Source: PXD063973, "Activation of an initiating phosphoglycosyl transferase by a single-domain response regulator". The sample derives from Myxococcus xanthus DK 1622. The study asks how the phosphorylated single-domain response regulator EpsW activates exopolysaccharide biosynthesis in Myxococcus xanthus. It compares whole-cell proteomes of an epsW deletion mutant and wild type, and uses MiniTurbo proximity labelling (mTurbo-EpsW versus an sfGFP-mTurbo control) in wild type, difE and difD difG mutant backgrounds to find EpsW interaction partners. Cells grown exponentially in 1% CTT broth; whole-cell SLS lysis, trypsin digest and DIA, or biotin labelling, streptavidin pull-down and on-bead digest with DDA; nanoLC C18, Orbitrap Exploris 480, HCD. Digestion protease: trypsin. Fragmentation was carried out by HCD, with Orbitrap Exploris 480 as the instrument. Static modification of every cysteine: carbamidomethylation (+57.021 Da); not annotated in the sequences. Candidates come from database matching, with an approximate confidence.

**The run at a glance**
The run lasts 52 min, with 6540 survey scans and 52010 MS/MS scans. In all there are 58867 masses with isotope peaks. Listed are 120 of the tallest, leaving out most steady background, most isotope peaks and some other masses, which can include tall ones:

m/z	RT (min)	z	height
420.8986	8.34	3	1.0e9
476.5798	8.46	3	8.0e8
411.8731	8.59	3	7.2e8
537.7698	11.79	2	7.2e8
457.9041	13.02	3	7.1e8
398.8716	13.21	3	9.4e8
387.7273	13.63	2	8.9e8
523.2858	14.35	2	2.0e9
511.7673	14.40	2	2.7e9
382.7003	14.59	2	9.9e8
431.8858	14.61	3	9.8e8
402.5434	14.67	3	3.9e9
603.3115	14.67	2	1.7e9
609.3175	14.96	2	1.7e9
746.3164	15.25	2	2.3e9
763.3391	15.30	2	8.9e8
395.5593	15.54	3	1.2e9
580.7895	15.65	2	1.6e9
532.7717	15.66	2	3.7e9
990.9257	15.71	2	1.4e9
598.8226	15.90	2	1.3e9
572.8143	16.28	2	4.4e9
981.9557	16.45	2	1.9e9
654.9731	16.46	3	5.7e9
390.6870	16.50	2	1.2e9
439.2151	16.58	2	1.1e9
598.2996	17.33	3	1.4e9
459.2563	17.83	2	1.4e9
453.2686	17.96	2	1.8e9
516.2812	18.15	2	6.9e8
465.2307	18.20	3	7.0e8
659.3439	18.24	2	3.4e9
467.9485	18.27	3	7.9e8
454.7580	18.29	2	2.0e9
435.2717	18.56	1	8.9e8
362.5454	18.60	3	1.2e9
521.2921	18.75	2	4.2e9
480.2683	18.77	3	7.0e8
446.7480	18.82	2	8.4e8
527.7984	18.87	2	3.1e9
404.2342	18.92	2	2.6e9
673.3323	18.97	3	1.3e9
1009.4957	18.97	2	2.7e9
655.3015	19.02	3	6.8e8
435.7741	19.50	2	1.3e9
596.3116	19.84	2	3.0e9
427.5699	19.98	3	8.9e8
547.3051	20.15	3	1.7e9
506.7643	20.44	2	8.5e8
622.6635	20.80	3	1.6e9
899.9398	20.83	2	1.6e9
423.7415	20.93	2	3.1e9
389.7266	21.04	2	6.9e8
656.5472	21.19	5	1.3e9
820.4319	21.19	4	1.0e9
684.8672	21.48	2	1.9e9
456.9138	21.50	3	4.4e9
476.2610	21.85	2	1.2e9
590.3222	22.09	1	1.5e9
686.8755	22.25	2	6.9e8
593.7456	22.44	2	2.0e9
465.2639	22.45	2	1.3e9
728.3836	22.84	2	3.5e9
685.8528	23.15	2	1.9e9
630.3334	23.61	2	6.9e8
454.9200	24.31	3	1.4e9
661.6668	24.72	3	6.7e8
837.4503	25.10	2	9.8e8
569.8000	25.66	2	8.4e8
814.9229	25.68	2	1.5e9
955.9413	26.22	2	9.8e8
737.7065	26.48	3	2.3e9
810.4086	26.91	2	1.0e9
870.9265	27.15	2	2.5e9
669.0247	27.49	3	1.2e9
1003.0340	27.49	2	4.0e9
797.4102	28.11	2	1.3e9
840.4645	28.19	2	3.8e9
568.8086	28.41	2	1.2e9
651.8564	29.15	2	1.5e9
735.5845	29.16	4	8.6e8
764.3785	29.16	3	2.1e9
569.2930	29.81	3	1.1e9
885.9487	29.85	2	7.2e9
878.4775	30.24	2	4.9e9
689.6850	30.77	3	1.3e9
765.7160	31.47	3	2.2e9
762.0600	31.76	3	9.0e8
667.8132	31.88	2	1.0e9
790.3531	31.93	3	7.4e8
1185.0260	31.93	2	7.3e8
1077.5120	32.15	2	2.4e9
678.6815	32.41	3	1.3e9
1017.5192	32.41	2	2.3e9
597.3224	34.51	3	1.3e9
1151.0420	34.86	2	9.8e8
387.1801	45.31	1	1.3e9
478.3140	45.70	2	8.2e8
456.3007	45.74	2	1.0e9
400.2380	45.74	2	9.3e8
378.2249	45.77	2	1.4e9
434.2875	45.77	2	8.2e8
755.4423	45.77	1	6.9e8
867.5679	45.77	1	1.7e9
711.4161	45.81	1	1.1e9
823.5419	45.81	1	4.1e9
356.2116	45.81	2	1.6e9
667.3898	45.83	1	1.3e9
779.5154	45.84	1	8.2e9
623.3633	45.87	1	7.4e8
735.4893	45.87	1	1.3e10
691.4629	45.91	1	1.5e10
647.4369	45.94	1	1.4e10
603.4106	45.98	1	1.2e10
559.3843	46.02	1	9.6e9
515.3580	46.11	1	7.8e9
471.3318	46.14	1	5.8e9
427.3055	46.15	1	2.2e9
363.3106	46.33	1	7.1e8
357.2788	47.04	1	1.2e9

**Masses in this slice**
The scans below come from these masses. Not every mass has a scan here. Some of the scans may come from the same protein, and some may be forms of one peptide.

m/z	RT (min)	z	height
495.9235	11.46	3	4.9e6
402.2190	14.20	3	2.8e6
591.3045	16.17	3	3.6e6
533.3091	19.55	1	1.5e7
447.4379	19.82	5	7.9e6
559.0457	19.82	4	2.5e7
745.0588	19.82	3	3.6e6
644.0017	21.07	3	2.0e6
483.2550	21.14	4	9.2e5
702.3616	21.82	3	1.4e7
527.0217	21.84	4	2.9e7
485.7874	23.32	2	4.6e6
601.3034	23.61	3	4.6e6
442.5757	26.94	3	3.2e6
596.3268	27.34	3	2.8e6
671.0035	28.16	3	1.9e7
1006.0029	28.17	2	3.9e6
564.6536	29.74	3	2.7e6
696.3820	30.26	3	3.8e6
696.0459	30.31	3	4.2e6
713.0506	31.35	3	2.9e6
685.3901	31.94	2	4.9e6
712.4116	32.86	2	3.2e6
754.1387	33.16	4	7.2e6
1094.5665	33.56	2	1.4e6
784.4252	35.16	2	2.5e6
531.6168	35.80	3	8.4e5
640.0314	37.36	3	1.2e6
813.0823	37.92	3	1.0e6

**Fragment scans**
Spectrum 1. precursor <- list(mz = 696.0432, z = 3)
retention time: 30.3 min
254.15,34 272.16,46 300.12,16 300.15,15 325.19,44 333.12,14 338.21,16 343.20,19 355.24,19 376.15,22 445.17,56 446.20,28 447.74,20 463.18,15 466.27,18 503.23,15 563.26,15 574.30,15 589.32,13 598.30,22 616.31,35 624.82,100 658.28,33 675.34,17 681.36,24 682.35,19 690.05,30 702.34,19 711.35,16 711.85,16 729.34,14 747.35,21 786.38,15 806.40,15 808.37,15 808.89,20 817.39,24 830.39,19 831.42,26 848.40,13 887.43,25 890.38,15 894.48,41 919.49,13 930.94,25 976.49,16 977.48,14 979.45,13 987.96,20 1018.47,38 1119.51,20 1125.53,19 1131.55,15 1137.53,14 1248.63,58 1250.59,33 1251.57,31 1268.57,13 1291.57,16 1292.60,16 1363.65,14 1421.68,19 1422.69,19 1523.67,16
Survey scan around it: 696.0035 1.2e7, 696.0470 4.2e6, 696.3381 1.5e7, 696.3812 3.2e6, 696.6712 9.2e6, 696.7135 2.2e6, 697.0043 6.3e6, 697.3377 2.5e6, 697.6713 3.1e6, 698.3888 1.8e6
Assigned peaks: y8 894.48; y8 2+ 447.74; y12 1248.63; y12 2+ 624.82; y13 2+ 681.36; y12-NH3 2+ 616.31; b3-NH3 338.21; b5-NH3 466.27; precursor-H2O 3+ 690.05; internal-GLE 300.15
Candidates, best first:
* QLLAGLELPGAEPHAEALTR (confidence 0.90)
From: Bacterial transcriptional activator domain-containing protein (MXAN_3497, Q1D6N2)

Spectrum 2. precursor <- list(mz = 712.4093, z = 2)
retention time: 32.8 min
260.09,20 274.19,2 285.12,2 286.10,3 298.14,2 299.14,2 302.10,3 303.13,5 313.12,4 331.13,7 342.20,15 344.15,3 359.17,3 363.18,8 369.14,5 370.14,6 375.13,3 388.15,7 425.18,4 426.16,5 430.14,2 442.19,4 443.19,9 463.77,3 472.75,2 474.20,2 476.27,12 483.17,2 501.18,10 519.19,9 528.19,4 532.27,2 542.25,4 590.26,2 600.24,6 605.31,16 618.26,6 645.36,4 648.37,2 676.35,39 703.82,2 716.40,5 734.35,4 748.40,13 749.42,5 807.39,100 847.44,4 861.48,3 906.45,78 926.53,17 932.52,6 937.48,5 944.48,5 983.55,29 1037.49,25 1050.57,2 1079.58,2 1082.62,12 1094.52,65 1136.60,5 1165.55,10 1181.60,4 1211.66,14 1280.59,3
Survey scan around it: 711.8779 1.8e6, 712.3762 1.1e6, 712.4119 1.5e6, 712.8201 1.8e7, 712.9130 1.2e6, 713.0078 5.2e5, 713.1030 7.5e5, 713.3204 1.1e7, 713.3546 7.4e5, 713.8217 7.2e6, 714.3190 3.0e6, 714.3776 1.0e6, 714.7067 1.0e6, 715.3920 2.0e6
Assigned peaks: y2 274.19; y4 532.27; y5 645.36; y6 716.40; y8 926.53; y8 2+ 463.77; y9 983.55; y10 1082.62; y11 1211.66; b3 342.20
Candidates, best first:
* VIEVGPLALEEVR (confidence 0.99)
From: Bacterial transcriptional activator domain-containing protein (MXAN_3497, Q1D6N2)
Apparently also in the isolation window: GSDAGMVMAELMGR (2+, m/z 712.82): b3 260.09; b4 331.13; y3 363.18; b5 388.15; y4 476.27; b6 519.19; y5 605.31; b7 618.26; y6 676.35; y7 807.39; y8 906.45; y9 1037.49; y10 1094.52; y11 1165.55

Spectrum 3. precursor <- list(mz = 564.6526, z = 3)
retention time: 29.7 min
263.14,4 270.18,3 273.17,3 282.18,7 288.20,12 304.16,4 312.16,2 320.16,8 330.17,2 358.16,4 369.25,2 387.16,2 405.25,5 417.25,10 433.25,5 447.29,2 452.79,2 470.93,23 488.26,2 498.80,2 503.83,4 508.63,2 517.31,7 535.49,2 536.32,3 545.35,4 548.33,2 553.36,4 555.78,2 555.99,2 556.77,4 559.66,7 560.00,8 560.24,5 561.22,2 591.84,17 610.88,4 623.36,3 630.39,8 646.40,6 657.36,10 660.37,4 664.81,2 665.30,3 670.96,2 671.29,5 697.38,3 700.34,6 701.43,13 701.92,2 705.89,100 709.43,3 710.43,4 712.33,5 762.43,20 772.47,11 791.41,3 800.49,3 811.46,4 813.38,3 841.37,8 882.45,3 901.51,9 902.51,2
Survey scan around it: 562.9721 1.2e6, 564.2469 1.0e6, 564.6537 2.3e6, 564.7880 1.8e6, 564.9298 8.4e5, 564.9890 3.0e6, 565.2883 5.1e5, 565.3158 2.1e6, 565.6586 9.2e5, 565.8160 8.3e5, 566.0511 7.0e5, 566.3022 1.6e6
Assigned peaks: y7 709.43; y10 2+ 548.33; y11 2+ 591.84; y12 2+ 657.36; y13 2+ 705.89; y13 3+ 470.93; y14 2+ 762.43; y14 3+ 508.63; b3 282.18; y13-NH3 2+ 697.38
Candidates, best first:
* APLPMSVMRPPVLAGR (confidence 0.90)
From: Bacterial transcriptional activator domain-containing protein (MXAN_3497, Q1D6N2)

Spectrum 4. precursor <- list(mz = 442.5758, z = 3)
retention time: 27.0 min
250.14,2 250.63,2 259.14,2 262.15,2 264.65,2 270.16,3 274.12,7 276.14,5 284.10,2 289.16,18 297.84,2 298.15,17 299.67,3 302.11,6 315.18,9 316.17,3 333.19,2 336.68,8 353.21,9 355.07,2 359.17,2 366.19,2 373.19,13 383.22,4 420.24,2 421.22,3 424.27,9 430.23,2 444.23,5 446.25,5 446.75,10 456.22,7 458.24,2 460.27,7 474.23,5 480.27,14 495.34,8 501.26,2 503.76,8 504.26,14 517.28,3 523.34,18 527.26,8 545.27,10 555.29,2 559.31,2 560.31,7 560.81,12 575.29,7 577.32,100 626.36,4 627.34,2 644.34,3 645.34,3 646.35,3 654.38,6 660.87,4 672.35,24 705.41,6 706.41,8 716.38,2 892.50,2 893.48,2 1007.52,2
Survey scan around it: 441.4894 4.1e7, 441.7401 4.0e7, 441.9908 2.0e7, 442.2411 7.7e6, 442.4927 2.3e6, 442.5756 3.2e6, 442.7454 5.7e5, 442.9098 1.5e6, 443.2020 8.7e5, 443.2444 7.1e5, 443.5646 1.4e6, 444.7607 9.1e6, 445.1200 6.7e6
Assigned peaks: y3 460.27; y4 575.29; y5 672.35; y5 2+ 336.68; b4 424.27; b5 523.34; a5 495.34
Candidates, best first:
* RPGIVMPDWVR (confidence 0.99)
From: Bacterial transcriptional activator domain-containing protein (MXAN_3497, Q1D6N2)
Apparently also in the isolation window: APFQTVLDWKPPHAR (4+, m/z 441.49): y3 383.22; b4 444.23; y4 480.27; b5 545.27; y5 577.32; b6 644.34; y6 705.41

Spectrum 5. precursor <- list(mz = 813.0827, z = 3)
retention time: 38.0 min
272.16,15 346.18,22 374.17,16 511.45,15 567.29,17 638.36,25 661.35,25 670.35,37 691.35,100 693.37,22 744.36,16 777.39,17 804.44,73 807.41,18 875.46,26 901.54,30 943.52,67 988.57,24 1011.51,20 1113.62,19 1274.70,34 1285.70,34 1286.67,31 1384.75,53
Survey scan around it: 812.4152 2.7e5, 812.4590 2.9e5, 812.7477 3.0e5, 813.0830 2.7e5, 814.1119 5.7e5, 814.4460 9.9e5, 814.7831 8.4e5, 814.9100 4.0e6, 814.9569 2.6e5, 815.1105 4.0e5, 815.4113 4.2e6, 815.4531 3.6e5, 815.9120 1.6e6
Assigned peaks: nothing assigned
Candidates, best first: unknown

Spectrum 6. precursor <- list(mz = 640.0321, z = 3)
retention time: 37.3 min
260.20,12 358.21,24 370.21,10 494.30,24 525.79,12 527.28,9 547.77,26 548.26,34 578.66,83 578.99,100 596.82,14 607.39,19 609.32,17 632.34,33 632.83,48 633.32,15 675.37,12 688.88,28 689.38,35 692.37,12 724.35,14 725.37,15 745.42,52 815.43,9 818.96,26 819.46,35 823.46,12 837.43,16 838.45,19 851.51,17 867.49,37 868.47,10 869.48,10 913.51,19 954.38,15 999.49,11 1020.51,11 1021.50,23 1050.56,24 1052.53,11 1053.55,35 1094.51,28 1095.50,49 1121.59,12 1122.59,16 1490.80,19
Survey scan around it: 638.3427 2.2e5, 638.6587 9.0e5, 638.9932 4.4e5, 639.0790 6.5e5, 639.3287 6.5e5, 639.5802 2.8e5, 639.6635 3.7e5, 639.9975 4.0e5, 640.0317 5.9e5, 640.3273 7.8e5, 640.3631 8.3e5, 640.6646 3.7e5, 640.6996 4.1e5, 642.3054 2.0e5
Assigned peaks: y8 913.51; y9 1050.56; y9 2+ 525.79; y10 1121.59; y11 2+ 596.82; y12 2+ 632.34; y13 2+ 688.88; y14 2+ 745.42; y15 2+ 818.96; y16 2+ 867.49; y16 3+ 578.66; b10-H2O 2+ 494.30; internal-LPF 358.21; y16 3+ M+1 578.99; y12 2+ M+1 632.83; y13 2+ M+1 689.38; y15 2+ M+1 819.46; y10 M+1 1122.59
Candidates, best first:
* ALPFLLAAAHADEQLLPK (confidence 0.99)
From: Bacterial transcriptional activator domain-containing protein (MXAN_3497, Q1D6N2)
Apparently also in the isolation window: VQAAGPVSLPCLDFMGVR (3+, m/z 639.66): b4 370.21; y5 609.32; y6 724.35; y7 837.43; y9 1094.51

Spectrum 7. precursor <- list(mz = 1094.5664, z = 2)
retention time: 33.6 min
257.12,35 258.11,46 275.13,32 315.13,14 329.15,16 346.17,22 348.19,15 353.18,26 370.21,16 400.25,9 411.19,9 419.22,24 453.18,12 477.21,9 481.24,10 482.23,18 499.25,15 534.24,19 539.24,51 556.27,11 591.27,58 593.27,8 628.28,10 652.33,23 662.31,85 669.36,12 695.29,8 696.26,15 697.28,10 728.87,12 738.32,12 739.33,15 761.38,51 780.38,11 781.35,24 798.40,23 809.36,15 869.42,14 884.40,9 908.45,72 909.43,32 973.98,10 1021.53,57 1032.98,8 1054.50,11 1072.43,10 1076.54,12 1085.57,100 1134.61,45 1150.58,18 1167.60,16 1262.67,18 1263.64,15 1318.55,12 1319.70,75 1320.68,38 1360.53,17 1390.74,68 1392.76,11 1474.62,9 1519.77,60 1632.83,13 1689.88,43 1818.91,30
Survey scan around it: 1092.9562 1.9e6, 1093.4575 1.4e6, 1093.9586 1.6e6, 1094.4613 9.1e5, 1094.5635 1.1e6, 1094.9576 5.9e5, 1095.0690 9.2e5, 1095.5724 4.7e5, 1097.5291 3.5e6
Assigned peaks: y4 348.19; y5 419.22; y7 591.27; y8 662.31; y9 761.38; y10 908.45; y11 1021.53; y12 1134.61; y13 1262.67; y14 1319.70; y15 1390.74; y16 1519.77; y17 1632.83; y18 1689.88; y19 1818.91; y20 2+ 973.98; b3 370.21; b4 499.25; b5 556.27; b6 669.36; b7 798.40; b8 869.42; b10 1054.50; b11 1167.60; b3-NH3 353.18; b4-H2O 481.24; b4-NH3 482.23; b5-NH3 539.24; b6-NH3 652.33; b7-H2O 780.38; b9-NH3 909.43; b11-NH3 1150.58; b12-NH3 1263.64; precursor-H2O 2+ 1085.57; internal-AGQ 257.12; internal-QE 258.11; internal-QEG 315.13
Candidates, best first:
* QLQEGLEAGQLLFVAGDAGSGK (confidence 0.99)
From: Bacterial transcriptional activator domain-containing protein (MXAN_3497, Q1D6N2)

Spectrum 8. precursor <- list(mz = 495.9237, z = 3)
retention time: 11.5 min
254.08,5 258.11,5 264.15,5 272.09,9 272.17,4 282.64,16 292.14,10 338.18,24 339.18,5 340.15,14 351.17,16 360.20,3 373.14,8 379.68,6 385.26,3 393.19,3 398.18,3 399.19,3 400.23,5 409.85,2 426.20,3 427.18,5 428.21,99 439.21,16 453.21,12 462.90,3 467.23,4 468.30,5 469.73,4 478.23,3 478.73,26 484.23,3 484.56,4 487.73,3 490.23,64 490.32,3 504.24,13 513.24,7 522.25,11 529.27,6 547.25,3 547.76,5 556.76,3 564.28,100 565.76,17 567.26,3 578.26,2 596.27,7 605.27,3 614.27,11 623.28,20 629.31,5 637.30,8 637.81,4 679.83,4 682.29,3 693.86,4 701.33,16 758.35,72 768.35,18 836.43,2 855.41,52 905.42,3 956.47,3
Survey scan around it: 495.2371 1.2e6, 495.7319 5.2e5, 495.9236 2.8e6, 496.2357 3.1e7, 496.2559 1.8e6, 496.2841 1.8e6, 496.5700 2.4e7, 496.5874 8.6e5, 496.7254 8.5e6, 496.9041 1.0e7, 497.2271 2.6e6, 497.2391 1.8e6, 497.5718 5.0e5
Assigned peaks: y3 360.20; y6 629.31; y7 758.35; y7 2+ 379.68; y12 2+ 637.30; y13 2+ 693.86; y13 3+ 462.90
Candidates, best first:
* VLGHAHLEGPDGQR (confidence 0.90)
From: Bacterial transcriptional activator domain-containing protein (MXAN_3497, Q1D6N2)
Apparently also in the isolation window: QLDSSTPGHPEYR (3+, m/z 496.23): y2 338.18; y3 467.23; y4 564.28; y7 855.41; y8 956.47

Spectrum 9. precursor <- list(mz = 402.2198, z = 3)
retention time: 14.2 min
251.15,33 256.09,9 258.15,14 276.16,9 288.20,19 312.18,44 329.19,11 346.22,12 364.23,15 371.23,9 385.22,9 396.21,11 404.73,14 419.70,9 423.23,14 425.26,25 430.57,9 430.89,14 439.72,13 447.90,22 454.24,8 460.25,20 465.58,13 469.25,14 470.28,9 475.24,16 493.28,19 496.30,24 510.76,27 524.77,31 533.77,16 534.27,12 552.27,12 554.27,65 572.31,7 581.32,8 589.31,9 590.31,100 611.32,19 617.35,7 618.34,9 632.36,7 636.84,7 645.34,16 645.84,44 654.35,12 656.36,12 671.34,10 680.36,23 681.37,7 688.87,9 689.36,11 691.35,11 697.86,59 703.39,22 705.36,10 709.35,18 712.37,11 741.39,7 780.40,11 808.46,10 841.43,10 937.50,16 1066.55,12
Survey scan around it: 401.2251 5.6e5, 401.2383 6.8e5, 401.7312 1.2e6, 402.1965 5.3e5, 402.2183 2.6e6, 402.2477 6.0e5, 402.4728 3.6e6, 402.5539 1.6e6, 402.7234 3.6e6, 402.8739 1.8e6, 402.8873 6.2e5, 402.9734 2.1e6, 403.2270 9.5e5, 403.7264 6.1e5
Assigned peaks: y2 312.18; y3 425.26; y4 496.30; y5 611.32; y6 712.37; b2 251.15; b3 364.23; b4 493.28; b6 709.35; b7 780.40; b3-H2O 346.22; precursor-H2O 3+ 396.21
Candidates, best first:
* HLIETDALHR (confidence 0.99)
From: Bacterial transcriptional activator domain-containing protein (MXAN_3497, Q1D6N2)
Apparently also in the isolation window: LVSQLEEKKEFEK (4+, m/z 402.47): y2 276.16; y3 423.23; y4 552.27; y5 680.36; y6 808.46; y7 937.50; y8 1066.55

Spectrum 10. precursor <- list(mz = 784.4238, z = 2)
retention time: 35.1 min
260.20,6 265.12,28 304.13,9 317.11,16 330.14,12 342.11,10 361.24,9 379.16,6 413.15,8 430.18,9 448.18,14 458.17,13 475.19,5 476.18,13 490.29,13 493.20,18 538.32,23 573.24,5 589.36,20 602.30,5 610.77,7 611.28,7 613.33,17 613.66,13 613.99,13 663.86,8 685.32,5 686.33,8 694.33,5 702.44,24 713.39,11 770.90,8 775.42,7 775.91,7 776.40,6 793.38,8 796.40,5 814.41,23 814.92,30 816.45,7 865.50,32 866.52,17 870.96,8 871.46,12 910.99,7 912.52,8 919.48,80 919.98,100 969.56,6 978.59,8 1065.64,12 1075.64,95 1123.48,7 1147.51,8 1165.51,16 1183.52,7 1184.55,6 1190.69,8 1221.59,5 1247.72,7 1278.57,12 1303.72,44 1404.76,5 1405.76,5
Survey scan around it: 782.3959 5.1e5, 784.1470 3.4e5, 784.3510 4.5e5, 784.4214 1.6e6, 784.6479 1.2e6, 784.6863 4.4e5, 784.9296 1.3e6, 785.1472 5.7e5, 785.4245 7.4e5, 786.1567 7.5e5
Assigned peaks: y2 260.20; y3 361.24; y4 490.29; y5 589.36; y6 702.44; y7 865.50; y8 978.59; y9 1075.64; y9 2+ 538.32; y12 1303.72; y13 1404.76; b2 265.12; b4 379.16; b5 493.20; b3-H2O 304.13; b5-H2O 475.19; b5-NH3 476.18; b6-NH3 573.24; b7-H2O 685.32; precursor-H2O 2+ 775.42; precursor-NH3 2+ 775.91; internal-TGGN 330.14; y13 M+1 1405.76
Candidates, best first:
* YTGGNPLYIVETLK (confidence 0.99)
From: Bacterial transcriptional activator domain-containing protein (MXAN_3497, Q1D6N2)

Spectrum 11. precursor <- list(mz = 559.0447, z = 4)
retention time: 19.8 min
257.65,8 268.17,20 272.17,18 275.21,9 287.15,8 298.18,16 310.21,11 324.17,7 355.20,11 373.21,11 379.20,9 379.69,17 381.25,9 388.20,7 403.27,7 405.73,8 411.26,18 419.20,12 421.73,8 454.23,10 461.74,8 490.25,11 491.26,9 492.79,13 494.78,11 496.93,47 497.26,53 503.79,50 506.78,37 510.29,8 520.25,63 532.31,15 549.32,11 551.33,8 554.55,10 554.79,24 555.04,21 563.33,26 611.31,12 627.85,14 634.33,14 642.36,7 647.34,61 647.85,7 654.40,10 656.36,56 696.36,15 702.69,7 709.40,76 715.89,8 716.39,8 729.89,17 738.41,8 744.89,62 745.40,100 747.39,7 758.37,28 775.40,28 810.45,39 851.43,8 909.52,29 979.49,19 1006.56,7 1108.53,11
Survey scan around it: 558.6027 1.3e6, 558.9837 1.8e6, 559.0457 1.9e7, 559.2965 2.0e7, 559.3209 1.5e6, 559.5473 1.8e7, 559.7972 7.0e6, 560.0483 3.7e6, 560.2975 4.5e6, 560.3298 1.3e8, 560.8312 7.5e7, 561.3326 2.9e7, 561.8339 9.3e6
Assigned peaks: y2 275.21; y3 403.27; y4 532.31; y5 647.34; y5 2+ 324.17; y6 775.40; y6 2+ 388.20; y7 2+ 461.74; y8 979.49; y8 2+ 490.25; y9 1108.53; y10 2+ 611.31; y12 2+ 696.36; y13 2+ 744.89; y13 3+ 496.93; b3 419.20; b4 520.25; b6 745.40; b6 2+ 373.21; b7 2+ 421.73; b9 2+ 506.78; b10 2+ 563.33; b11 2+ 627.85; b12 2+ 656.36; b13 2+ 729.89; b15 2+ 851.43; y4-H2O 2+ 257.65; y6-NH3 758.37; y6-H2O 2+ 379.20; y6-NH3 2+ 379.69; precursor-H2O 4+ 554.55; precursor-NH3 4+ 554.79; internal-PGI 268.17; internal-PGIL 381.25; internal-PGILE 510.29; y13 3+ M+1 497.26; precursor-NH3 4+ M+1 555.04
Candidates, best first:
* FRDTPKPGILEGFQDEQKK (confidence 0.99)
From: Uncharacterized protein (MXAN_2036, Q1DAQ8)

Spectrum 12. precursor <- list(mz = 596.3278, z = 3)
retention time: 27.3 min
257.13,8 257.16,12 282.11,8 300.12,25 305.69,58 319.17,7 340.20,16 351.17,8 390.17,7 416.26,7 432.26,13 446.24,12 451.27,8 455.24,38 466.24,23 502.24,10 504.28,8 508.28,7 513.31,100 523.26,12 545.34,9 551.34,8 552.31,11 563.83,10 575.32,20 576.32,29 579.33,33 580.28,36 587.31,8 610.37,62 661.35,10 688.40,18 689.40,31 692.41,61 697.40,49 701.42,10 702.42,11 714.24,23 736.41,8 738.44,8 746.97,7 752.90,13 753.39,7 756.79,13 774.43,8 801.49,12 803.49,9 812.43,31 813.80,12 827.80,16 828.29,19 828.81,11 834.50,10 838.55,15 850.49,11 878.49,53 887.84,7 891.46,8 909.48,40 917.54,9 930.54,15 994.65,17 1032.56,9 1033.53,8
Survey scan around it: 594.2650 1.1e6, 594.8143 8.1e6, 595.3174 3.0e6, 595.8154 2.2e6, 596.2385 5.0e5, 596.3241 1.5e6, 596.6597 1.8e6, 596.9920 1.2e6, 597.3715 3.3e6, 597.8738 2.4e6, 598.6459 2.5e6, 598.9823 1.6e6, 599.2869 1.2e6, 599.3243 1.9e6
Assigned peaks: y4 416.26; y5 513.31; y5 2+ 257.16; y6 610.37; y6 2+ 305.69; y7 697.40; y8 812.43; y9 909.48; y9 2+ 455.24; b5 466.24; b6 579.33; b7 692.41; b8 878.49; y7-H2O 2+ 340.20; y9-H2O 891.46; y9-H2O 2+ 446.24; a8 850.49; internal-PDS-H2O 282.11; internal-PDS 300.12; internal-SHLL 451.27
Candidates, best first:
* AAVSHLLWPDSPPAAVR (confidence 0.90)
From: Bacterial transcriptional activator domain-containing protein (MXAN_3497, Q1D6N2)

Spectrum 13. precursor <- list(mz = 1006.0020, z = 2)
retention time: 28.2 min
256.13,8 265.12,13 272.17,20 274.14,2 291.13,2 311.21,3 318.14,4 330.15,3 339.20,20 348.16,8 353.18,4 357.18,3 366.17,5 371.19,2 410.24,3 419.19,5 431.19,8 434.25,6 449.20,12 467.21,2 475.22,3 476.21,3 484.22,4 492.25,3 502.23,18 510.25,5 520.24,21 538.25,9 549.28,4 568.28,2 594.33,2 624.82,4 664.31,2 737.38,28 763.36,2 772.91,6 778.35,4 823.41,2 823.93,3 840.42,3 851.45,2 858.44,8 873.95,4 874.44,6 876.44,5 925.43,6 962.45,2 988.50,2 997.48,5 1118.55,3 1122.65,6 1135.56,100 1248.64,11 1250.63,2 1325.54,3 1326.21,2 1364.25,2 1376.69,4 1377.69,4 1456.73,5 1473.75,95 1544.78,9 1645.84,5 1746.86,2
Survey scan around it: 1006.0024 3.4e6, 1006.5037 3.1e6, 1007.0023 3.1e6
Assigned peaks: y3 434.25; y4 549.28; y5 664.31; y6 778.35; y7 925.43; y9 1135.56; y9 2+ 568.28; y10 1248.64; y10 2+ 624.82; y11 1376.69; y12 1473.75; y12 2+ 737.38; y13 1544.78; y13 2+ 772.91; y14 1645.84; y14 2+ 823.41; y15 1746.86; y15 2+ 873.95; b2 265.12; b3 366.17; b4 467.21; b5 538.25; b7 763.36; b8 876.44; y9-NH3 1118.55; y12-NH3 1456.73; b3-H2O 348.16; b4-H2O 449.20; b5-H2O 520.24; b8-H2O 858.44; a5 510.25; precursor-NH3 2+ 997.48; internal-TTA-H2O 256.13; internal-TTA 274.14; internal-PQI 339.20; internal-TTAP 371.19; internal-APQI 410.24; y15 2+ M+1 874.44; y11 M+1 1377.69
Candidates, best first:
* TYTTAPQIPIFNDDMKR (confidence 0.99)
From: Uncharacterized protein (MXAN_2036, Q1DAQ8)

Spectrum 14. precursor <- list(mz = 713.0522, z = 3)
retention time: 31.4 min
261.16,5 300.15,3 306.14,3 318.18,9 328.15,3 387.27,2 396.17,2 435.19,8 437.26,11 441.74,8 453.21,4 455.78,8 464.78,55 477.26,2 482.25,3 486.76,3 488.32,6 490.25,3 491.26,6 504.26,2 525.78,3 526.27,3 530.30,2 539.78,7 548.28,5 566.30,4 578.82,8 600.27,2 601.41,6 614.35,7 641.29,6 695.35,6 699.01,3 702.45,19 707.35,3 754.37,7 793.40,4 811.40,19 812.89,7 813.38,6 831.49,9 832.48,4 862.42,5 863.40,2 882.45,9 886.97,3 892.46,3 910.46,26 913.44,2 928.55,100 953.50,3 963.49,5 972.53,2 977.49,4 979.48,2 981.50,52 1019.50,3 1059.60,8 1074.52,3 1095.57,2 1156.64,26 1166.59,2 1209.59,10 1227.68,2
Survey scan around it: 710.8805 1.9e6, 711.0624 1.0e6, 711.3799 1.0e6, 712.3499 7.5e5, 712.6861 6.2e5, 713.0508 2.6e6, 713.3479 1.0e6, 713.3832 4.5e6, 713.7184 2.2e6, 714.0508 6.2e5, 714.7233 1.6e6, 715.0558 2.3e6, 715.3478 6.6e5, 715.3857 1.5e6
Assigned peaks: y3 387.27; y4 488.32; y5 601.41; y6 702.45; y7 831.49; y8 928.55; y8 2+ 464.78; y9 1059.60; y9 2+ 530.30; y10 1156.64; y10 2+ 578.82; y11 1227.68; y11 2+ 614.35; b6 641.29; b7 754.37; b8 811.40; b9 910.46; b10 981.50; b10 2+ 491.26; b11 2+ 539.78; b12 1209.59; y8-H2O 2+ 455.78; b9-H2O 892.46; b10-H2O 963.49; b10-H2O 2+ 482.25; a10 953.50; internal-PET 328.15
Candidates, best first:
* STLSHDLGVAPMPETLTLVR (confidence 0.99)
From: Bacterial transcriptional activator domain-containing protein (MXAN_3497, Q1D6N2)

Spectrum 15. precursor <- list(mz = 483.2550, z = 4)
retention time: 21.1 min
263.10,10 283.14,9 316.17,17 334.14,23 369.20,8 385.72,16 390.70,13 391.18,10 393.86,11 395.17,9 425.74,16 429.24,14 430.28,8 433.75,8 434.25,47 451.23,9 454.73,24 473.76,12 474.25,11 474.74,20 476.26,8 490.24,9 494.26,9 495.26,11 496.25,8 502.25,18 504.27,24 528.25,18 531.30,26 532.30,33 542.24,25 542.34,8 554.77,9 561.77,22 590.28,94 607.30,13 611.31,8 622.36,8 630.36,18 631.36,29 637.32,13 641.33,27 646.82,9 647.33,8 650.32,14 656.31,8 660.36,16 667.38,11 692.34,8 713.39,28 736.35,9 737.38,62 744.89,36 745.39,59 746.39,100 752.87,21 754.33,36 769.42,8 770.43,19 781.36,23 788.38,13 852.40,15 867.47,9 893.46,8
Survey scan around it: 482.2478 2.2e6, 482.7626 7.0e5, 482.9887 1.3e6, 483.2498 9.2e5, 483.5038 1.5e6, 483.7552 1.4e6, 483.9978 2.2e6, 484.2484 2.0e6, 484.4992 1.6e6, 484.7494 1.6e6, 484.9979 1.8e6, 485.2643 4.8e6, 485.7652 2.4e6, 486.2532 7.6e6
Relative to scan 11, this peptide measures about 303.16 Da lighter. Recurring here: scan 11's y5, y8 2+, y10 2+ and y13 2+. Shifted by that mass, divided by the ion's charge: scan 11's b11 2+ to 476.26 (b9 2+ here).
Assigned peaks: y5 647.33; y8 2+ 490.24; y9 2+ 554.77; y10 2+ 611.31; y13 2+ 744.89; b9 2+ 476.26; y13 2+ M+1 745.39
Candidates, best first:
* DTPKPGILEGFQDEQKK (confidence 0.90)
From: Uncharacterized protein (MXAN_2036, Q1DAQ8)

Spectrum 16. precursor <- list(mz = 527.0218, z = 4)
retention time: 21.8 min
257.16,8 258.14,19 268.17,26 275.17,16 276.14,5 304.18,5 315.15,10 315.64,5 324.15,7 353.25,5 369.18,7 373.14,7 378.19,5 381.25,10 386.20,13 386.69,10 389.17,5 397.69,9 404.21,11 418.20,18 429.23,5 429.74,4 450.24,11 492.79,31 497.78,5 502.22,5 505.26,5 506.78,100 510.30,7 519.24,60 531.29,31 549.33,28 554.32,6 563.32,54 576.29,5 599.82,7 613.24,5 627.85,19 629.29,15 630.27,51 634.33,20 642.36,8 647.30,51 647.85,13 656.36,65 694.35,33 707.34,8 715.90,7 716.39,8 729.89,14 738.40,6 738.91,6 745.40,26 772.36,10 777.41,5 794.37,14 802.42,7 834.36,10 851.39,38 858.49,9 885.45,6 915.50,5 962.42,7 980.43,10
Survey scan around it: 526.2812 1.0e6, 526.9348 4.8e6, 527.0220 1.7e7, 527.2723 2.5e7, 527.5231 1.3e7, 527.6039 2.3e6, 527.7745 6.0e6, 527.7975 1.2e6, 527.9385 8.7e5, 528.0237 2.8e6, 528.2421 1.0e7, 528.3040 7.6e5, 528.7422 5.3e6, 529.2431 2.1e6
Compared with scan 11, the neutral mass is about 128.09 Da lighter. Shared peaks include scan 11's b6, b9 2+, b10 2+, b11 2+, b12 2+ and b13 2+. Shifted by that mass, divided by the ion's charge: that scan's y3 to 275.17 (y2 here), y4 to 404.21 (y3 here), y5 to 519.24 (y4 here), y6 to 647.30 (y5 here), y6 2+ to 324.15 (y5 2+ here).
Assigned peaks: y2 275.17; y3 404.21; y4 519.24; y5 647.30; y5 2+ 324.15; y6 794.37; y6 2+ 397.69; y7 851.39; y8 980.43; b2 304.18; b6 745.40; b8 2+ 450.24; b9 2+ 506.78; b10 2+ 563.32; b11 2+ 627.85; b12 2+ 656.36; b13 2+ 729.89; y2-H2O 257.16; y2-NH3 258.14; y3-H2O 386.20; y4-NH3 502.22; y5-H2O 629.29; y5-NH3 630.27; y5-H2O 2+ 315.15; y5-NH3 2+ 315.64; y6-NH3 2+ 389.17; y7-NH3 834.36; y8-H2O 962.42; b9-H2O 2+ 497.78; b10-H2O 2+ 554.32; internal-PGI 268.17; internal-FQ 276.14; internal-QDE 373.14; internal-PGIL 381.25; internal-PGILE 510.30
Candidates, best first:
* FRDTPKPGILEGFQDEQK (confidence 0.99)
From: Uncharacterized protein (MXAN_2036, Q1DAQ8)

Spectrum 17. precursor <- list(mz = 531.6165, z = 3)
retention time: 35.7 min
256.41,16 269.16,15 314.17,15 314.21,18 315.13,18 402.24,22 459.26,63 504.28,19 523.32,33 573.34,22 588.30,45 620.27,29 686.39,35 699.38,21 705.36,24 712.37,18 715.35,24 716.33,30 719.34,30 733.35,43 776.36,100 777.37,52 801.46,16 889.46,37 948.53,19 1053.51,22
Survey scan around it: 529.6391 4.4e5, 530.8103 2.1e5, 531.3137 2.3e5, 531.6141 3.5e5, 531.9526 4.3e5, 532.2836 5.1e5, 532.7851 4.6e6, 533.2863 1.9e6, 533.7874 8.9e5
Assigned peaks: y4 402.24; y5 459.26; y6 588.30; y7 719.34; y8 776.36; y9 889.46; b6-H2O 523.32; b7-H2O 686.39
Candidates, best first:
* AATLLAYLGMEGPASK (confidence 0.90)
From: Bacterial transcriptional activator domain-containing protein (MXAN_3497, Q1D6N2)

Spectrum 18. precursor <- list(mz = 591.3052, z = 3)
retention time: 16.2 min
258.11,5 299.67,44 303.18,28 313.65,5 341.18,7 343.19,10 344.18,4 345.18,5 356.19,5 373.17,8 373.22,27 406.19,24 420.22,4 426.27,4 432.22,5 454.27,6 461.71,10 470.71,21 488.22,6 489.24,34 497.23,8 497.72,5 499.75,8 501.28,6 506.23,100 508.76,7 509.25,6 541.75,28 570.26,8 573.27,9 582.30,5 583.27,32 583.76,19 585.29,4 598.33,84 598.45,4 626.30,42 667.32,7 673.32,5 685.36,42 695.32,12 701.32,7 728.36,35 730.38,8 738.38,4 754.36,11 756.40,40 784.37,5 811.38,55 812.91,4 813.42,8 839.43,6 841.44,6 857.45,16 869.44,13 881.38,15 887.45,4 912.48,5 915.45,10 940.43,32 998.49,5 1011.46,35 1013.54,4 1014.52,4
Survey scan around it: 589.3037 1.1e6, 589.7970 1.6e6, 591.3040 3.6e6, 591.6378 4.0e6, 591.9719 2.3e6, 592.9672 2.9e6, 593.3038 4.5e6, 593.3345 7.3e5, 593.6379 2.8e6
Assigned peaks: y3 373.22; y4 501.28; y5 598.33; y5 2+ 299.67; y6 685.36; y6 2+ 343.19; y7 756.40; y8 857.45; b3 344.18; b8 915.45; b9 2+ 508.76; y3-NH3 356.19; y7-H2O 738.38; y8-H2O 839.43; y8-H2O 2+ 420.22; b4-H2O 454.27; b9-H2O 998.49; b9-H2O 2+ 499.75; internal-DAA 258.11; internal-EKD 373.17
Candidates, best first:
* TIEKDAAWTASPQPTR (confidence 0.90)
From: Bacterial transcriptional activator domain-containing protein (MXAN_3497, Q1D6N2)

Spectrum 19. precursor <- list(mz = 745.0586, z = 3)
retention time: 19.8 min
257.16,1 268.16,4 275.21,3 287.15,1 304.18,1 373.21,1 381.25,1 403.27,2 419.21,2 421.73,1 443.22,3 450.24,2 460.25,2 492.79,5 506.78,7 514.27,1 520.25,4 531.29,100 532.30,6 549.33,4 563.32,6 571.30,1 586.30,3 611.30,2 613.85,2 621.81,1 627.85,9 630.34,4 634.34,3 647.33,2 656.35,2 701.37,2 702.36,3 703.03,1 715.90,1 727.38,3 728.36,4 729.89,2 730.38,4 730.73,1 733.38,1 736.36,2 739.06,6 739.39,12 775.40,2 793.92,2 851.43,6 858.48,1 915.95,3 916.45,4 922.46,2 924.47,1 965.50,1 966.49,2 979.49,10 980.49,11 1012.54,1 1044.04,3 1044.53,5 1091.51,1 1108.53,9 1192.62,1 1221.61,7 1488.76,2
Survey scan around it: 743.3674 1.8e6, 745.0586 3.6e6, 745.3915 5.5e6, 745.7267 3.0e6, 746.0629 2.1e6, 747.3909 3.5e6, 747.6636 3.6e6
The same neutral mass as scan 11, at another charge and at about the same time. Recurring here: scan 11's y2, y3, y4, y5, y6, y8, y9 and y10 2+.
Assigned peaks: y2 275.21; y3 403.27; y4 532.30; y5 647.33; y6 775.40; y7 922.46; y8 979.49; y9 1108.53; y10 1221.61; y10 2+ 611.30; y13 1488.76; y17 2+ 965.50; b2 304.18; b3 419.21; b4 520.25; b6 2+ 373.21; b7 2+ 421.73; b8 2+ 450.24; b9 1012.54; b9 2+ 506.78; b10 2+ 563.32; b11 2+ 627.85; b12 2+ 656.35; b13 2+ 729.89; b14 2+ 793.92; b15 2+ 851.43; b16 2+ 915.95; b18 2+ 1044.04; y9-NH3 1091.51; y13-NH3 2+ 736.36; b2-NH3 287.15; b6-H2O 727.38; b6-NH3 728.36; precursor-H2O 3+ 739.06; precursor-NH3 3+ 739.39; internal-QK 257.16; internal-PGI 268.16; internal-PGIL 381.25; b16 2+ M+1 916.45; y8 M+1 980.49; b18 2+ M+1 1044.53
Candidates, best first:
* FRDTPKPGILEGFQDEQKK (confidence 0.99)
From: Uncharacterized protein (MXAN_2036, Q1DAQ8)

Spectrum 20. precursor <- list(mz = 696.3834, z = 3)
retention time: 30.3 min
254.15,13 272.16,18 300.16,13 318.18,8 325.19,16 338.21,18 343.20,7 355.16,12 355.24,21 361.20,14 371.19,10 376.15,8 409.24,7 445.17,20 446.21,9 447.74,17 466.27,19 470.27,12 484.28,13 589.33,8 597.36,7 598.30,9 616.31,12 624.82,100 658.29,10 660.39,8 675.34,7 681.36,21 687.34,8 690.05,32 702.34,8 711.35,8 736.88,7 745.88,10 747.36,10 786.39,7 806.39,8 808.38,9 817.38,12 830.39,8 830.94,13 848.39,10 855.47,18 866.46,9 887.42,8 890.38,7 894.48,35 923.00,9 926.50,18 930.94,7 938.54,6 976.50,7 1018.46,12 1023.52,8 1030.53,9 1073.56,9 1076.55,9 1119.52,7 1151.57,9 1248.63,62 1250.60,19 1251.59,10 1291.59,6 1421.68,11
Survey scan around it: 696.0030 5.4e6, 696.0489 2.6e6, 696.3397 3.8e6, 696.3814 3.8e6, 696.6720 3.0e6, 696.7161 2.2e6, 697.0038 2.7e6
Assigned peaks: y5 589.33; y8 894.48; y8 2+ 447.74; y9 1023.52; y11 1151.57; y12 1248.63; y12 2+ 624.82; y13 2+ 681.36; y14 2+ 745.88; y16 2+ 830.94; y17 2+ 866.46; y18 2+ 923.00; b3 355.24; y10-H2O 1076.55; y12-NH3 2+ 616.31; y14-H2O 2+ 736.88; b3-NH3 338.21; b4-NH3 409.24; b5-NH3 466.27; precursor-H2O 3+ 690.05; internal-GLE 300.16; internal-AGLE 371.19
Candidates, best first:
* QLLAGLELPGAEPHAEALTR picked at isotope +1 (confidence 0.95)
From: Bacterial transcriptional activator domain-containing protein (MXAN_3497, Q1D6N2)

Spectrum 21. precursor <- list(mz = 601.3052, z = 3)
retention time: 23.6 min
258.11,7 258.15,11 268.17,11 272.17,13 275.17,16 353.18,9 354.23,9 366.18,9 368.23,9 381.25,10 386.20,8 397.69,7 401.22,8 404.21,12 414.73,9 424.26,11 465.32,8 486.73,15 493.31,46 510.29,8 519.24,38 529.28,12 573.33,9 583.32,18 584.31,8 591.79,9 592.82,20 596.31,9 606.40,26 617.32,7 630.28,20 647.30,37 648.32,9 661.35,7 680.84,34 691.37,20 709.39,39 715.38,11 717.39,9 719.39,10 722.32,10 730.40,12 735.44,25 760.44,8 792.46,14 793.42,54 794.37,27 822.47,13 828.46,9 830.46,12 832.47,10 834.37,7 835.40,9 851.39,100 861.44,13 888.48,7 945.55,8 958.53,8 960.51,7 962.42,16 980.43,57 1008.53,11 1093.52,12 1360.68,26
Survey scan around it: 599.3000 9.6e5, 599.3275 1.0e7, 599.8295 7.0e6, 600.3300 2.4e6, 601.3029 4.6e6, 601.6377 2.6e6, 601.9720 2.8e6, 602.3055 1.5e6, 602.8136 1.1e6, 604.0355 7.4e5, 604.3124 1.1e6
Against scan 16, this peptide measures about 303.16 Da lighter. Shared peaks include that scan's y2, y3, y4, y5, y6, y6 2+, y7 and y8.
Assigned peaks: y2 275.17; y3 404.21; y4 519.24; y5 647.30; y6 794.37; y6 2+ 397.69; y7 851.39; y8 980.43; y9 1093.52; y12 1360.68; y12 2+ 680.84; y14 2+ 793.42; y14 3+ 529.28; b6 596.31; b7 709.39; b8 822.47; b10 1008.53; y2-NH3 258.15; y3-H2O 386.20; y5-NH3 630.28; y7-NH3 834.37; y8-H2O 962.42; b7-H2O 691.37; internal-EQ 258.11; internal-PGI 268.17; internal-PGIL 381.25; internal-TPKP 424.26; internal-PKPGI 493.31; internal-PGILE 510.29; internal-PKPGIL 606.40
Candidates, best first:
* DTPKPGILEGFQDEQK (confidence 0.99)
From: Uncharacterized protein (MXAN_2036, Q1DAQ8)

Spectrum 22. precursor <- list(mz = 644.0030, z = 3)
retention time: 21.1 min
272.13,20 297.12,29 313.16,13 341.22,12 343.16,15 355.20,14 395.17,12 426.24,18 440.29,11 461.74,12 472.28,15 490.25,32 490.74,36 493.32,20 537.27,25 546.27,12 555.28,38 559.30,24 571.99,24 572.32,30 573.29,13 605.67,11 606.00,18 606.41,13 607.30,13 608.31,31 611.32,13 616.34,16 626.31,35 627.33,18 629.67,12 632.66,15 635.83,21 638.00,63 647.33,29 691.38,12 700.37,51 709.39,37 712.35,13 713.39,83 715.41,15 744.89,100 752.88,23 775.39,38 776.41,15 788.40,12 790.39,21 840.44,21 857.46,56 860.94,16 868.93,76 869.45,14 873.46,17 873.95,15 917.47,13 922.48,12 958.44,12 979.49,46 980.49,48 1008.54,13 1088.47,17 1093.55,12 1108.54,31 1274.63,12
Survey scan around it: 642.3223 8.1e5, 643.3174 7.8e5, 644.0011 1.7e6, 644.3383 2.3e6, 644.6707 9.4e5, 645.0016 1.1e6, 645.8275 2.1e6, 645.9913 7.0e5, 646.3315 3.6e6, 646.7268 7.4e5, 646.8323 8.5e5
Same neutral mass as scan 15, at another charge and at about the same time. The peaks in common include scan 15's y5, y8 2+, y10 2+ and y13 2+.
Assigned peaks: y5 647.33; y6 775.39; y7 922.48; y7 2+ 461.74; y8 979.49; y8 2+ 490.25; y9 1108.54; y10 2+ 611.32; y13 2+ 744.89; y15 2+ 857.46; b7 709.39; b7 2+ 355.20; b10 1008.54; b7-H2O 691.38; precursor-H2O 3+ 638.00; internal-PKPGI 493.32; y8 2+ M+1 490.74; y8 M+1 980.49
Candidates, best first:
* DTPKPGILEGFQDEQKK (confidence 0.99)
From: Uncharacterized protein (MXAN_2036, Q1DAQ8)

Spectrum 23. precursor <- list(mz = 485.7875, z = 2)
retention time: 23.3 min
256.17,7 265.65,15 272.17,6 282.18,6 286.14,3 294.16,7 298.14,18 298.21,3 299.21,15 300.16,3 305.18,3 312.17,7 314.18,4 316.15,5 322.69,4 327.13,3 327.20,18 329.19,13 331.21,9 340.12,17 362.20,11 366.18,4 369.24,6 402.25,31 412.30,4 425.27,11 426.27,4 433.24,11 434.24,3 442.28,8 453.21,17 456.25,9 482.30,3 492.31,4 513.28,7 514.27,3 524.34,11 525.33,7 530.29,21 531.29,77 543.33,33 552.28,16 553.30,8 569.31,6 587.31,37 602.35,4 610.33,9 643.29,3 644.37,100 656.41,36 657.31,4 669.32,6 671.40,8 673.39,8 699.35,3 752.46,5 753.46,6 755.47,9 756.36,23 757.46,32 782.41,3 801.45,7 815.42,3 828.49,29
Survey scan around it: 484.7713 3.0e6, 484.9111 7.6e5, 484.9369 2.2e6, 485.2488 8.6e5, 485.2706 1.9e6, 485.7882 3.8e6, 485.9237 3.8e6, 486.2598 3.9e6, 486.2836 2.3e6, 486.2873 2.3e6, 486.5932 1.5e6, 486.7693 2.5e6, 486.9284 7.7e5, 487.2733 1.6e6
Assigned peaks: y3 331.21; y4 402.25; y5 531.29; y6 644.37; y6 2+ 322.69; y7 757.46; y8 828.49; b4 327.20; y5-H2O 513.28; a4 299.21; internal-AAL 256.17; internal-ALL 298.21; internal-EAV 300.16
Candidates, best first:
* AAALLEAVGR (confidence 0.99)
From: Bacterial transcriptional activator domain-containing protein (MXAN_3497, Q1D6N2)
Apparently also in the isolation window: SHDIVFGIGPAGTGK (3+, m/z 485.92): y3 305.18; b3 340.12; y4 362.20; y5 433.24; b4 453.21; y6 530.29; b5 552.28; y7 587.31; b6 699.35; b7 756.36

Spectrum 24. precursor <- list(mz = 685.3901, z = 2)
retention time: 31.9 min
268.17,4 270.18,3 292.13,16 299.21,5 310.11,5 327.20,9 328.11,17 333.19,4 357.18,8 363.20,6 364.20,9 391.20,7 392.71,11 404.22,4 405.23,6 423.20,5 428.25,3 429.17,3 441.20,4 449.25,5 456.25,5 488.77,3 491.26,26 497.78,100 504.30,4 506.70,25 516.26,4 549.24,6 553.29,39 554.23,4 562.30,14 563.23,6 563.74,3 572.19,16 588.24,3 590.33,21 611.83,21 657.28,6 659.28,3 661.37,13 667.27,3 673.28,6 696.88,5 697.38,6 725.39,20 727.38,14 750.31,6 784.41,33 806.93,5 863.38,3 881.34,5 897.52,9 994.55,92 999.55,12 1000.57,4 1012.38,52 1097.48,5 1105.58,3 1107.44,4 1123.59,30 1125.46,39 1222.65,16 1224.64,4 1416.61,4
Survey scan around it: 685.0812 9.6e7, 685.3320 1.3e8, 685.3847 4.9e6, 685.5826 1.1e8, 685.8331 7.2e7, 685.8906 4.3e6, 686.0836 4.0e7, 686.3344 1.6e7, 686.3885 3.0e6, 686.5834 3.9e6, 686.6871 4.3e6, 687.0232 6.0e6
Assigned peaks: y9 999.55
Candidates, best first:
* LGLSPDVTLDLAR (confidence 0.60)
* anything else (confidence 0.40)
From: Bacterial transcriptional activator domain-containing protein (MXAN_3497, Q1D6N2), if the peptide is right
Apparently also in the isolation window: MMGHDLPDDLYGAVVEPLGHVSAASR (4+, m/z 685.08): y3 333.19; y4 404.22; y5 491.26; b5 572.19; y6 590.33; y7 727.38; y8 784.41; y10 994.55; b9 1012.38; y11 1123.59; b10 1125.46; y12 1222.65

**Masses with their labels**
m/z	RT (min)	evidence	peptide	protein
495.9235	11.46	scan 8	VLGHAHLEGPDGQR	Bacterial transcriptional activator domain-containing protein (Q1D6N2)
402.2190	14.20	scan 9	HLIETDALHR	Bacterial transcriptional activator domain-containing protein (Q1D6N2)
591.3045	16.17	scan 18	TIEKDAAWTASPQPTR	Bacterial transcriptional activator domain-containing protein (Q1D6N2)
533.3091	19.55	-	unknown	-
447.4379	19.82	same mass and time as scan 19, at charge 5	FRDTPKPGILEGFQDEQKK	Uncharacterized protein (Q1DAQ8)
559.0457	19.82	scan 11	FRDTPKPGILEGFQDEQKK	Uncharacterized protein (Q1DAQ8)
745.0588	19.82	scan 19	FRDTPKPGILEGFQDEQKK	Uncharacterized protein (Q1DAQ8)
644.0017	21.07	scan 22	DTPKPGILEGFQDEQKK	Uncharacterized protein (Q1DAQ8)
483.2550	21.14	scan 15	DTPKPGILEGFQDEQKK	Uncharacterized protein (Q1DAQ8)
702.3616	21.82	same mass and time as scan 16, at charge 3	FRDTPKPGILEGFQDEQK	Uncharacterized protein (Q1DAQ8)
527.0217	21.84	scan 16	FRDTPKPGILEGFQDEQK	Uncharacterized protein (Q1DAQ8)
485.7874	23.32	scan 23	AAALLEAVGR	Bacterial transcriptional activator domain-containing protein (Q1D6N2)
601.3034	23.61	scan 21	DTPKPGILEGFQDEQK	Uncharacterized protein (Q1DAQ8)
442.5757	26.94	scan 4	RPGIVMPDWVR	Bacterial transcriptional activator domain-containing protein (Q1D6N2)
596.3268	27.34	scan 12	AAVSHLLWPDSPPAAVR	Bacterial transcriptional activator domain-containing protein (Q1D6N2)
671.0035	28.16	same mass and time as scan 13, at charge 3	TYTTAPQIPIFNDDMKR	Uncharacterized protein (Q1DAQ8)
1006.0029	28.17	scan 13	TYTTAPQIPIFNDDMKR	Uncharacterized protein (Q1DAQ8)
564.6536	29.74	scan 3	APLPMSVMRPPVLAGR	Bacterial transcriptional activator domain-containing protein (Q1D6N2)
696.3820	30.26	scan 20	QLLAGLELPGAEPHAEALTR picked at isotope +1	Bacterial transcriptional activator domain-containing protein (Q1D6N2)
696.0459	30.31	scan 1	QLLAGLELPGAEPHAEALTR	Bacterial transcriptional activator domain-containing protein (Q1D6N2)
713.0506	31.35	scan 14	STLSHDLGVAPMPETLTLVR	Bacterial transcriptional activator domain-containing protein (Q1D6N2)
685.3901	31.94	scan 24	LGLSPDVTLDLAR (uncertain)	Bacterial transcriptional activator domain-containing protein (Q1D6N2), if the peptide is right
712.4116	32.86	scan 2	VIEVGPLALEEVR	Bacterial transcriptional activator domain-containing protein (Q1D6N2)
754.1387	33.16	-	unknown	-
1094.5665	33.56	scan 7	QLQEGLEAGQLLFVAGDAGSGK	Bacterial transcriptional activator domain-containing protein (Q1D6N2)
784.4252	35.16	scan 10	YTGGNPLYIVETLK	Bacterial transcriptional activator domain-containing protein (Q1D6N2)
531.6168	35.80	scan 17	AATLLAYLGMEGPASK	Bacterial transcriptional activator domain-containing protein (Q1D6N2)
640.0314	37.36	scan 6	ALPFLLAAAHADEQLLPK	Bacterial transcriptional activator domain-containing protein (Q1D6N2)
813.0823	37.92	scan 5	unknown	-

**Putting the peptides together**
- Scans 1, 2, 3, 4, 6, 7, 8, 9, 10, 12, 14, 17, 18, 20 and 23: 14 peptides of Bacterial transcriptional activator domain-containing protein (MXAN_3497, Q1D6N2). These scans cover residues 29-42, 49-81, 235-286, 292-313, 355-365, 476-532, 659-676 and 686-695 of its 725 residues. Scan 24 may belong here too.
- Scans 11, 13, 15, 16, 19, 21 and 22: 5 peptides of Uncharacterized protein (MXAN_2036, Q1DAQ8). These scans cover residues 60-78 and 101-117 of its 140 residues.